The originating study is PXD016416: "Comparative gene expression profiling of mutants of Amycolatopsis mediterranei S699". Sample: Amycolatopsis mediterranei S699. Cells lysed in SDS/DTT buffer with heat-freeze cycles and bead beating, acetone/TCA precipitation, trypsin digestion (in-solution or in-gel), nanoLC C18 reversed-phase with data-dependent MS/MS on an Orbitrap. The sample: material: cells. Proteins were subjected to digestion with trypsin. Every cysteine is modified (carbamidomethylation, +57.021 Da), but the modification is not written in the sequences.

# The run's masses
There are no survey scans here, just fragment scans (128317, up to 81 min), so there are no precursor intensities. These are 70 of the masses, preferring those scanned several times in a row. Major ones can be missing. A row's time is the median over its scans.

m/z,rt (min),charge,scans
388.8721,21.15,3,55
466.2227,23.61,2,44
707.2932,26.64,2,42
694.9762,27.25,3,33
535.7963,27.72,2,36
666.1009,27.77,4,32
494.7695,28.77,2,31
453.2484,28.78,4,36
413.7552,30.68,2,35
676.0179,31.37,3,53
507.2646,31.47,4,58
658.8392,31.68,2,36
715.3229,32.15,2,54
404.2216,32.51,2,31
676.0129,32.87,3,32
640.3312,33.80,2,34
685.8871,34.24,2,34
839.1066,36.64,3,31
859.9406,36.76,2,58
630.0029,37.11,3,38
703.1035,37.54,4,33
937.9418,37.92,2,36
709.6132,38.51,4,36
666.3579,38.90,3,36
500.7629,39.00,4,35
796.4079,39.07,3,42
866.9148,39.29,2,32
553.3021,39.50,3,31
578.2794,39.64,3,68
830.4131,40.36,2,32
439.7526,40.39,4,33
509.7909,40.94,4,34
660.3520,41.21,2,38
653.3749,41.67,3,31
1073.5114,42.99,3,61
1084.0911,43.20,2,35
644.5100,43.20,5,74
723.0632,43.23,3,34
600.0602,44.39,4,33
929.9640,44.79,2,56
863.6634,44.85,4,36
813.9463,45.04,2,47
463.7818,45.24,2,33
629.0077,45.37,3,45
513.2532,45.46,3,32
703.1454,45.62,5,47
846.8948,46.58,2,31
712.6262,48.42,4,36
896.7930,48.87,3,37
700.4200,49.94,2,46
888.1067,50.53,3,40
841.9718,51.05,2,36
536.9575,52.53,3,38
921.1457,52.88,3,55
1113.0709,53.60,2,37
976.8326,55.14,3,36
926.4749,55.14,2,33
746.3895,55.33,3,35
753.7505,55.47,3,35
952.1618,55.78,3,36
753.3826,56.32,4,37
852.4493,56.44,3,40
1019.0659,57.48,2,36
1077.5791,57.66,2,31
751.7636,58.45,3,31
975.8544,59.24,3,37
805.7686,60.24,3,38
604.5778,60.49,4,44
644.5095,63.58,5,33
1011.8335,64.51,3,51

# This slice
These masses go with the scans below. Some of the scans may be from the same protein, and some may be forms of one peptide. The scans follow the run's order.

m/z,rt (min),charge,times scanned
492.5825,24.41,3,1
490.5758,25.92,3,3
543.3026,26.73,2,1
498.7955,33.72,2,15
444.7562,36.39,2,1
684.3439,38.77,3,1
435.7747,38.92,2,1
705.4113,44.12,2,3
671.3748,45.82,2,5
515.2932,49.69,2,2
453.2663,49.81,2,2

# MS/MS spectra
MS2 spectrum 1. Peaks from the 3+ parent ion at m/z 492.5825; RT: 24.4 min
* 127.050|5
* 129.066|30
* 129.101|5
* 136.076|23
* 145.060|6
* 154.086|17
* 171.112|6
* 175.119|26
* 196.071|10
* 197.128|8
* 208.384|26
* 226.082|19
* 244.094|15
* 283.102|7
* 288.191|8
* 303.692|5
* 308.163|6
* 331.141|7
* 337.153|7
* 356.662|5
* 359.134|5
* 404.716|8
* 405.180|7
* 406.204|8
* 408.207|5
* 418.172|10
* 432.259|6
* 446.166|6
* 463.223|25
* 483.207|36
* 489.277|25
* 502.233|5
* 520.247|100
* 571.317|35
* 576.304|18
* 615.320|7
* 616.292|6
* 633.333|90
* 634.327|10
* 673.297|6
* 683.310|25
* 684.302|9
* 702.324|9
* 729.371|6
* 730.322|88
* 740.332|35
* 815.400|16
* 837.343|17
Fragment assignments: -
Best hit: no confident match

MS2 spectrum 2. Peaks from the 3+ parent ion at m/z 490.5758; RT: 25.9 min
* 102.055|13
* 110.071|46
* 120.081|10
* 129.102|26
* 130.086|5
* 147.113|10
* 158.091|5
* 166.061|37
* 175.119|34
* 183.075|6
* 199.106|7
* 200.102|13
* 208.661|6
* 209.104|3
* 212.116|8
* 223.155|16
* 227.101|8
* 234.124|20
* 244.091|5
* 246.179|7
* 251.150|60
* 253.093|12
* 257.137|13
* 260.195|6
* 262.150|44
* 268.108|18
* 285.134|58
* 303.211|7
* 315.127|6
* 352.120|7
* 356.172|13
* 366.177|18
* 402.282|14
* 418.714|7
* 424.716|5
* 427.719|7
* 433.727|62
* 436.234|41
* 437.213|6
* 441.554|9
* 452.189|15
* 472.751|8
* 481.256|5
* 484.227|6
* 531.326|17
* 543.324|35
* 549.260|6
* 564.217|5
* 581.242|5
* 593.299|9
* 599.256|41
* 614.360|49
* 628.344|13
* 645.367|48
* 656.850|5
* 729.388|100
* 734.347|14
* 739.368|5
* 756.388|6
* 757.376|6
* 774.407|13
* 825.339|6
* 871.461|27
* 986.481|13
Fragment assignments:
| m/z | ion |
|---|---|
| 175.12 | y1 |
| 303.21 | y2 |
| 402.28 | y3 |
| 531.33 | y4 |
| 645.37 | y5 |
| 774.41 | y6 |
| 871.46 | y7 |
| 436.23 | y7²⁺ |
| 986.48 | y8 |
| 593.30 | y10²⁺ |
| 441.55 | y11³⁺ |
| 285.13 | b2 |
| 356.17 | b3 |
| 484.23 | b4 |
| 599.26 | b5 |
| 158.09 | y1-NH3 |
| 628.34 | y5-NH3 |
| 757.38 | y6-NH3 |
| 427.72 | y7-NH3²⁺ |
| 549.26 | y9-NH3²⁺ |
| 581.24 | b5-H2O |
| 257.14 | a2 |
| 199.11 | internal-PE-CO |
| 200.10 | internal-AQ |
| 209.10 | internal-HA |
| 227.10 | internal-PE |
| 244.09 | internal-QD |
| 315.13 | internal-AQD |
| 452.19 | internal-HAQD |
| 102.06 | imm E |
| 110.07 | imm H |
| 120.08 | imm F |
Best hit: FHAQDPENEVKR
Certainty: 99%

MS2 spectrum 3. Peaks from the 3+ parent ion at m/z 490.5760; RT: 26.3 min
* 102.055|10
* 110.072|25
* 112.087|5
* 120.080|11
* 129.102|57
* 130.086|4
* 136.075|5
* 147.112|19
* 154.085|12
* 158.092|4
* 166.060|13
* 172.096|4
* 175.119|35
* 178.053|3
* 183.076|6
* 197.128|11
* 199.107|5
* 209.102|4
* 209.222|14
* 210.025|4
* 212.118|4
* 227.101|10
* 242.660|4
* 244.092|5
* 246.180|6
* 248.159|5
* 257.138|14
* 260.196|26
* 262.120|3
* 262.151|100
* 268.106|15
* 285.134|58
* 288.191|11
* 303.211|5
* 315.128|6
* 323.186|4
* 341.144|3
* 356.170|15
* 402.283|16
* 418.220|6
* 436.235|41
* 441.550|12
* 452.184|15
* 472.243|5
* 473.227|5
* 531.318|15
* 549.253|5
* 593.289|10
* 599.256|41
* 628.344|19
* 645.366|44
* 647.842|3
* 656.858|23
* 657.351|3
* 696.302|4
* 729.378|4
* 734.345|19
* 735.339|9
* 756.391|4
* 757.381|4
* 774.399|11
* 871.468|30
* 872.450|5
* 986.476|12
Same precursor as scan 2 and at about the same time. The peaks in common include that scan's y4, y5, y6, y7, y7²⁺, y8, y10²⁺ and y11³⁺.
Fragment assignments:
| m/z | ion |
|---|---|
| 175.12 | y1 |
| 303.21 | y2 |
| 402.28 | y3 |
| 531.32 | y4 |
| 645.37 | y5 |
| 323.19 | y5²⁺ |
| 774.40 | y6 |
| 871.47 | y7 |
| 436.24 | y7²⁺ |
| 986.48 | y8 |
| 593.29 | y10²⁺ |
| 441.55 | y11³⁺ |
| 285.13 | b2 |
| 356.17 | b3 |
| 599.26 | b5 |
| 696.30 | b6 |
| 158.09 | y1-NH3 |
| 628.34 | y5-NH3 |
| 756.39 | y6-H2O |
| 757.38 | y6-NH3 |
| 257.14 | a2 |
| 199.11 | internal-PE-CO |
| 209.10 | internal-HA |
| 227.10 | internal-PE |
| 244.09 | internal-QD |
| 315.13 | internal-AQD |
| 341.14 | internal-QDP |
| 452.18 | internal-HAQD |
| 102.06 | imm E |
| 110.07 | imm H |
| 112.09 | imm R-NH3 |
| 120.08 | imm F |
Best hit: FHAQDPENEVKR
Certainty: 99%

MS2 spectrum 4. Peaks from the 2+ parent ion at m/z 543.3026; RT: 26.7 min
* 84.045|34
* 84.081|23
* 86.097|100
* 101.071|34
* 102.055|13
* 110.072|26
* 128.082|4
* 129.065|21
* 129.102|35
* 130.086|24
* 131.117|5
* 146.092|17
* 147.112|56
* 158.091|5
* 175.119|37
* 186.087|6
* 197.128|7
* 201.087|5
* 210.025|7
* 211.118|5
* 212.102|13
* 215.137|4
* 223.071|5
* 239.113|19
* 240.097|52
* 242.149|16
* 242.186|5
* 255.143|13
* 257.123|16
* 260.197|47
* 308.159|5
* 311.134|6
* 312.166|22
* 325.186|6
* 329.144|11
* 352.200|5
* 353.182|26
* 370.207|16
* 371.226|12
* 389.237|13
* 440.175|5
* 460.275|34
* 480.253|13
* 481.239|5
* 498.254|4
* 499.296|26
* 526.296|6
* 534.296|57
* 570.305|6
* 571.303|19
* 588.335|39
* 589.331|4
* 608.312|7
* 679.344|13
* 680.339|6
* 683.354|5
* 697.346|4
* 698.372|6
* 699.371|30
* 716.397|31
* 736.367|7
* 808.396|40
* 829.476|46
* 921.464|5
Fragment assignments:
| m/z | ion |
|---|---|
| 147.11 | y1 |
| 260.20 | y2 |
| 389.24 | y3 |
| 460.28 | y4 |
| 588.34 | y5 |
| 716.40 | y6 |
| 829.48 | y7 |
| 257.12 | b2 |
| 370.21 | b3 |
| 129.10 | y1-H2O |
| 130.09 | y1-NH3 |
| 242.19 | y2-H2O |
| 371.23 | y3-H2O |
| 571.30 | y5-NH3 |
| 698.37 | y6-H2O |
| 699.37 | y6-NH3 |
| 239.11 | b2-H2O |
| 240.10 | b2-NH3 |
| 352.20 | b3-H2O |
| 353.18 | b3-NH3 |
| 480.25 | b4-H2O |
| 481.24 | b4-NH3 |
| 608.31 | b5-H2O |
| 679.34 | b6-H2O |
| 680.34 | b6-NH3 |
| 808.40 | b7-H2O |
| 921.46 | b8-H2O |
| 101.07 | a1 |
| 534.30 | parent-H2O²⁺ |
| 201.09 | internal-AE |
| 242.15 | internal-QL |
| 311.13 | internal-QAE-H2O |
| 329.14 | internal-QAE |
| 84.05 | imm E-H2O |
| 84.08 | imm K-NH3 |
| 86.10 | imm L/I |
| 102.06 | imm E |
Best hit: QQLQQAEIK
Certainty: 99%

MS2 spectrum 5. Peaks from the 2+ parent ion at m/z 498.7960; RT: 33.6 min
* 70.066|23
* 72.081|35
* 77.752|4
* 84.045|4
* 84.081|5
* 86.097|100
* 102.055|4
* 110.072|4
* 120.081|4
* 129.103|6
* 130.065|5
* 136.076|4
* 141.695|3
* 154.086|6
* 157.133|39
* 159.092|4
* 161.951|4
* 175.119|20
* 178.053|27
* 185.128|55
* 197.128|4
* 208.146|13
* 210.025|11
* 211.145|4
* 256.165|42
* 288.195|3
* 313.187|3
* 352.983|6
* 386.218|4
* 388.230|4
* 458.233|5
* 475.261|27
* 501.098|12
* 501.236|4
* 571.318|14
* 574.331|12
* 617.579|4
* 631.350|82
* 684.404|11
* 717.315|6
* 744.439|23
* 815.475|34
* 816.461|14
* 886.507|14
Fragment assignments:
| m/z | ion |
|---|---|
| 175.12 | y1 |
| 458.23 | y4 |
| 571.32 | y5 |
| 684.40 | y6 |
| 256.17 | b3 |
| 313.19 | b4 |
| 70.07 | imm P |
| 84.05 | imm E-H2O |
| 86.10 | imm L/I |
| 102.06 | imm E |
Best hit: AALGLIPEGR
Certainty: 98%

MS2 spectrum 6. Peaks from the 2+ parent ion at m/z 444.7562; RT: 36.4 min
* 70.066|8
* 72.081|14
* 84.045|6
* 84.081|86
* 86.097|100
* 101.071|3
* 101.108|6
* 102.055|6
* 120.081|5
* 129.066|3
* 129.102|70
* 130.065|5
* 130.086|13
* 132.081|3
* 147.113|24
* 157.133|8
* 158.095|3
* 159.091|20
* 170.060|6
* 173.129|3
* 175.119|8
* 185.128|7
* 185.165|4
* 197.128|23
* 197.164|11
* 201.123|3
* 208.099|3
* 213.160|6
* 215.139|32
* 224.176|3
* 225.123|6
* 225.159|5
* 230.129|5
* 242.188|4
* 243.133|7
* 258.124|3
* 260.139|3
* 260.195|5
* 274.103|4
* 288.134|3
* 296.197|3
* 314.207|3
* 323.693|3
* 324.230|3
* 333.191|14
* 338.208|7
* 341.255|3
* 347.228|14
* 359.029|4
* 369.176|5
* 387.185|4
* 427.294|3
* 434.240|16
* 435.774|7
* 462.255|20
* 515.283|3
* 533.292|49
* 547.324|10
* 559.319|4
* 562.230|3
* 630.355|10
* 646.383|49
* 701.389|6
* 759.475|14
Fragment assignments:
| m/z | ion |
|---|---|
| 147.11 | y1 |
| 260.20 | y2 |
| 347.23 | y3 |
| 462.26 | y4 |
| 533.29 | y5 |
| 323.69 | y6²⁺ |
| 243.13 | b2 |
| 129.10 | y1-H2O |
| 130.09 | y1-NH3 |
| 515.28 | y5-H2O |
| 225.12 | b2-H2O |
| 338.21 | b3-H2O |
| 102.06 | a1 |
| 215.14 | a2 |
| 157.13 | internal-LA-CO |
| 173.13 | internal-SL-CO |
| 185.13 | internal-LA |
| 201.12 | internal-SL |
| 274.10 | internal-ADS |
| 387.19 | internal-LADS |
| 84.05 | imm E-H2O |
| 84.08 | imm K-NH3 |
| 86.10 | imm L/I |
| 101.11 | imm K |
Best hit: ELLADSLK
Certainty: 99%
Looks chimeric with: KLVITWK, charge 2, m/z 444.29; its peaks: b2 242.19, y2 333.19, b3 341.26, y3 434.24, y4 547.32, y6 759.48

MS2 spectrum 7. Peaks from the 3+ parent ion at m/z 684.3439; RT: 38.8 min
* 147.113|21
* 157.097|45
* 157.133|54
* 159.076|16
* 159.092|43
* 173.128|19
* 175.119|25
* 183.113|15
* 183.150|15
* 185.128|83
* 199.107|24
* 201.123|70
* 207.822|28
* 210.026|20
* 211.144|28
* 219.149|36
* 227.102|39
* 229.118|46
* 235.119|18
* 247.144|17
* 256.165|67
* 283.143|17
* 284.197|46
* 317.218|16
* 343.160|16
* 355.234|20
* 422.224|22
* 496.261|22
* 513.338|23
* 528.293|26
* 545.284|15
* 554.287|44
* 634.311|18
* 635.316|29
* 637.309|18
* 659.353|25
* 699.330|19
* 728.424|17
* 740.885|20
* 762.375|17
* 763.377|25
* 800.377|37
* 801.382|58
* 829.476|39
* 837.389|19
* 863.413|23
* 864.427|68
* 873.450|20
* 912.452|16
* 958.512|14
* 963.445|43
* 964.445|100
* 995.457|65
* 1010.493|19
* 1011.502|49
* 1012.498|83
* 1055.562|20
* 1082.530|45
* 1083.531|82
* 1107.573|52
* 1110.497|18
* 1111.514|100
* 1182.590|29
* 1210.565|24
Fragment assignments:
| m/z | ion |
|---|---|
| 175.12 | y1 |
| 496.26 | y4 |
| 873.45 | y7 |
| 1107.57 | y9 |
| 554.29 | y9²⁺ |
| 659.35 | y11²⁺ |
| 740.89 | y12²⁺ |
| 229.12 | b2 |
| 545.28 | y9-H2O²⁺ |
| 201.12 | a2 |
Best hit: EVVENYPLPHTYLPSHR
Certainty: 85%
Other contenders: SAWALHEAEPETTNPVAVK isolated at M+1 (5%)
The evidence is split between these peptides.
Looks chimeric with: ALVAFTQSGDTVR, charge 2, m/z 682.86; its peaks: b2 185.13, b3 284.20, b4 355.23, y6 634.31, y7 762.38, y9 1010.49

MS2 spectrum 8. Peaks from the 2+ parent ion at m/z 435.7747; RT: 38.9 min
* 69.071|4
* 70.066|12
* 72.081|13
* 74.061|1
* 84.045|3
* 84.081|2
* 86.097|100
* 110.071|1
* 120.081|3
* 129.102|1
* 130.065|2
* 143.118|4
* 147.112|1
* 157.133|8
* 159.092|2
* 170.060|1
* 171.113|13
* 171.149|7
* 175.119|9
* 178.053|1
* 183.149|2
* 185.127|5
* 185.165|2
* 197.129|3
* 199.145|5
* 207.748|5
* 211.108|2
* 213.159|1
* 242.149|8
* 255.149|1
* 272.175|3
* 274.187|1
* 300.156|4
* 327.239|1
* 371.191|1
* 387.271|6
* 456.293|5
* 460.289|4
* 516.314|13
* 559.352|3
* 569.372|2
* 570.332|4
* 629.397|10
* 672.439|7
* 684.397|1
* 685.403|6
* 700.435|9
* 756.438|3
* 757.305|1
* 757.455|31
Fragment assignments:
| m/z | ion |
|---|---|
| 175.12 | y1 |
| 274.19 | y2 |
| 387.27 | y3 |
| 516.31 | y4 |
| 629.40 | y5 |
| 700.44 | y6 |
| 757.46 | y7 |
| 171.11 | b2 |
| 242.15 | b3 |
| 143.12 | a2 |
| 157.13 | internal-AL-CO |
| 185.13 | internal-AL |
| 185.17 | internal-IV-CO |
| 213.16 | internal-IV |
| 371.19 | internal-GALE |
| 72.08 | imm V |
| 84.05 | imm E-H2O |
| 86.10 | imm L/I |
Best hit: IGALEIVR
Certainty: 99%

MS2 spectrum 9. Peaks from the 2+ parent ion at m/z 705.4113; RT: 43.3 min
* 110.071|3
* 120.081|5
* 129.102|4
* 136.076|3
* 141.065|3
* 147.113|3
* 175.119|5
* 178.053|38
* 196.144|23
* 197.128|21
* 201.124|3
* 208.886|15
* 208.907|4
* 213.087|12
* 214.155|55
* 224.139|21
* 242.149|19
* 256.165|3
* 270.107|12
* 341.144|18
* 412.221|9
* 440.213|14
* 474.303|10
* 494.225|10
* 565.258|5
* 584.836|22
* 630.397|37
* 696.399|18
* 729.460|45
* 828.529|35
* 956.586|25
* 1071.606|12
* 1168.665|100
Fragment assignments:
| m/z | ion |
|---|---|
| 175.12 | y1 |
| 474.30 | y4 |
| 630.40 | y6 |
| 729.46 | y7 |
| 828.53 | y8 |
| 956.59 | y10 |
| 1071.61 | y11 |
| 1168.67 | y12 |
| 584.84 | y12²⁺ |
| 242.15 | b2 |
| 224.14 | b2-H2O |
| 494.23 | b5-NH3 |
| 565.26 | b6-NH3 |
| 214.16 | a2 |
| 696.40 | parent-H2O²⁺ |
| 201.12 | internal-VT |
| 213.09 | internal-PD |
| 256.17 | internal-VVG |
| 270.11 | internal-PDG |
| 341.14 | internal-PDGA |
| 440.21 | internal-PDGAV |
Best hit: QLPDGAVVGVVVTR
Certainty: 99%

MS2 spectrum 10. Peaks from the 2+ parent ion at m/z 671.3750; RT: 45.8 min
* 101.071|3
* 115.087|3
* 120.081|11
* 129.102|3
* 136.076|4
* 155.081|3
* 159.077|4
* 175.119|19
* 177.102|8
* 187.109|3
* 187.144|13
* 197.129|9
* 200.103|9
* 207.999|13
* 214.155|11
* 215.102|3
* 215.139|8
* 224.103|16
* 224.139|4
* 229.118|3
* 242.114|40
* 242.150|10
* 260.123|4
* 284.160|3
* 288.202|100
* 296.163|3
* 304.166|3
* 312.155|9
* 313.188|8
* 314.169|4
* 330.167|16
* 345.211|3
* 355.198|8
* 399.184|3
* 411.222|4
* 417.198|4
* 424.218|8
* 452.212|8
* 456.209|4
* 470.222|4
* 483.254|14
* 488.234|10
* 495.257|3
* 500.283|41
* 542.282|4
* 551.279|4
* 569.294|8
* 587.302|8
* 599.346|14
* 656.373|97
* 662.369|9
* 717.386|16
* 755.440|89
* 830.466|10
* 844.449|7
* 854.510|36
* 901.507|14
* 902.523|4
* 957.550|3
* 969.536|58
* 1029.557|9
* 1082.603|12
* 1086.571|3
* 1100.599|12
Fragment assignments:
| m/z | ion |
|---|---|
| 175.12 | y1 |
| 288.20 | y2 |
| 500.28 | y4 |
| 599.35 | y5 |
| 656.37 | y6 |
| 755.44 | y7 |
| 854.51 | y8 |
| 969.54 | y9 |
| 159.08 | b2 |
| 260.12 | b3 |
| 488.23 | b5 |
| 587.30 | b6 |
| 483.25 | y4-NH3 |
| 242.11 | b3-H2O |
| 355.20 | b4-H2O |
| 470.22 | b5-H2O |
| 569.29 | b6-H2O |
| 662.37 | parent-H2O²⁺ |
| 187.11 | internal-DV-CO |
| 187.14 | internal-TL-CO |
| 197.13 | internal-VP |
| 215.10 | internal-DV |
| 215.14 | internal-TL |
| 229.12 | internal-LD |
| 312.16 | internal-VPD |
| 314.17 | internal-DVV |
| 330.17 | internal-TLD |
| 417.20 | internal-STLD |
Best hit: ASTLDVVGVPDLR
Certainty: 99%

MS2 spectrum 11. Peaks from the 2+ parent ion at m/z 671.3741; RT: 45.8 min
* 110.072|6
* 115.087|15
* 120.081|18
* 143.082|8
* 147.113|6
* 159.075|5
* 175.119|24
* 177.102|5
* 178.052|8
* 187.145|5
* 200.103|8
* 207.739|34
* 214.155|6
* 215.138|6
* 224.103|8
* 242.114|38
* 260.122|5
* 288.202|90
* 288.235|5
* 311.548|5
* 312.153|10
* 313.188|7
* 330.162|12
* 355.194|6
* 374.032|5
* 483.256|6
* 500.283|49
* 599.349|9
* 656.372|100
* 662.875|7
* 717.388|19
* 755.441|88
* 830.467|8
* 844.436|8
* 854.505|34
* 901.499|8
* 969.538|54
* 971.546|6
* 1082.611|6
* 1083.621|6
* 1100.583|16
Same precursor as scan 10 and at about the same time. Shared peaks include scan 10's y1, y2, y4, y5, y6, y7, y8 and y9.
Fragment assignments:
| m/z | ion |
|---|---|
| 175.12 | y1 |
| 288.20 | y2 |
| 500.28 | y4 |
| 599.35 | y5 |
| 656.37 | y6 |
| 755.44 | y7 |
| 854.51 | y8 |
| 969.54 | y9 |
| 1082.61 | y10 |
| 159.08 | b2 |
| 260.12 | b3 |
| 483.26 | y4-NH3 |
| 242.11 | b3-H2O |
| 355.19 | b4-H2O |
| 187.15 | internal-TL-CO |
| 215.14 | internal-TL |
| 312.15 | internal-VPD |
| 1083.62 | y10 M+1 |
Best hit: ASTLDVVGVPDLR
Certainty: 99%

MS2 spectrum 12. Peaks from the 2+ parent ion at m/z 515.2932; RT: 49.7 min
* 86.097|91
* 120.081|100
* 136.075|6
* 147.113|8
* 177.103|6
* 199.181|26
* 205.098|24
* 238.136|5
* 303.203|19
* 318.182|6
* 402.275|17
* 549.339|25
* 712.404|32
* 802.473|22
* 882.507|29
Fragment assignments:
| m/z | ion |
|---|---|
| 147.11 | y1 |
| 303.20 | y3 |
| 402.28 | y4 |
| 549.34 | y5 |
| 712.40 | y6 |
| 882.51 | y8 |
| 205.10 | b2 |
| 318.18 | b3 |
| 177.10 | a2 |
| 86.10 | imm L/I |
| 120.08 | imm F |
| 136.08 | imm Y |
Best hit: FGLYFVGVK
Certainty: 99%

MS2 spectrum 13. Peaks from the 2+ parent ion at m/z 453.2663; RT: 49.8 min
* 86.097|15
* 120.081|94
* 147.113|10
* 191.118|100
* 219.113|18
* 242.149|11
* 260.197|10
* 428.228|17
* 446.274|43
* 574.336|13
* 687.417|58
Fragment assignments:
| m/z | ion |
|---|---|
| 147.11 | y1 |
| 260.20 | y2 |
| 446.27 | y3 |
| 574.34 | y4 |
| 687.42 | y5 |
| 219.11 | b2 |
| 191.12 | a2 |
| 242.15 | internal-LQ |
| 428.23 | internal-LQW |
| 86.10 | imm L/I |
| 120.08 | imm F |
Best hit: AFLQWLK
Certainty: 99%

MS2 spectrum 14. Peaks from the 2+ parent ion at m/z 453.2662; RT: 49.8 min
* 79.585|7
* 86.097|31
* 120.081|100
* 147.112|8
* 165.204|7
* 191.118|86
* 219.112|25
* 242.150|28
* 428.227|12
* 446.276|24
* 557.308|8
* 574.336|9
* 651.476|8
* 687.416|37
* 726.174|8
The same precursor as scan 13 and at about the same time. Recurring here: scan 13's b2, y1, y3, y4 and y5.
Fragment assignments:
| m/z | ion |
|---|---|
| 147.11 | y1 |
| 446.28 | y3 |
| 574.34 | y4 |
| 687.42 | y5 |
| 219.11 | b2 |
| 557.31 | y4-NH3 |
| 191.12 | a2 |
| 242.15 | internal-LQ |
| 428.23 | internal-LQW |
| 86.10 | imm L/I |
| 120.08 | imm F |
Best hit: AFLQWLK
Certainty: 99%

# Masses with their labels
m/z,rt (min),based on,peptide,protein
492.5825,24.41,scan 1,no label,-
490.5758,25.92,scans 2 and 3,FHAQDPENEVKR,Glycosyl transferase (A0A9R0NQH6)
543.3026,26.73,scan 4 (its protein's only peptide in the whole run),QQLQQAEIK,Two-component system histidine kinase (A0A9R0NQ86) (rests on one peptide)
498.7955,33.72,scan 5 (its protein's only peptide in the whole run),AALGLIPEGR,2OG-Fe dioxygenase family protein (A0A9R0P1G3) (rests on one peptide)
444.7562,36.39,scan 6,ELLADSLK,Glycosyl transferase (A0A9R0NQH6)
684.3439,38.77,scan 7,EVVENYPLPHTYLPSHR,Glycosyl transferase (A0A9R0NQH6)
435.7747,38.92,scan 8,IGALEIVR,Glycosyl transferase (A0A9R0NQH6)
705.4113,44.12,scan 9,QLPDGAVVGVVVTR,Glycosyl transferase (A0A9R0NQH6)
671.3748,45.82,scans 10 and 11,ASTLDVVGVPDLR,Glycosyl transferase (A0A9R0NQH6)
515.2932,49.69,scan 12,FGLYFVGVK,Glycosyl transferase (A0A9R0NQH6)
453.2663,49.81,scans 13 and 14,AFLQWLK,Glycosyl transferase (A0A9R0NQH6)

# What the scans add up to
- Scans 2, 3, 6, 7, 8, 9, 10, 11, 12, 13 and 14: 8 peptides of Glycosyl transferase (RAM_01205, A0A9R0NQH6). These scans cover residues 7-20, 24-31, 56-72, 174-186, 232-243, 262-278 and 283-289 of its 302 residues.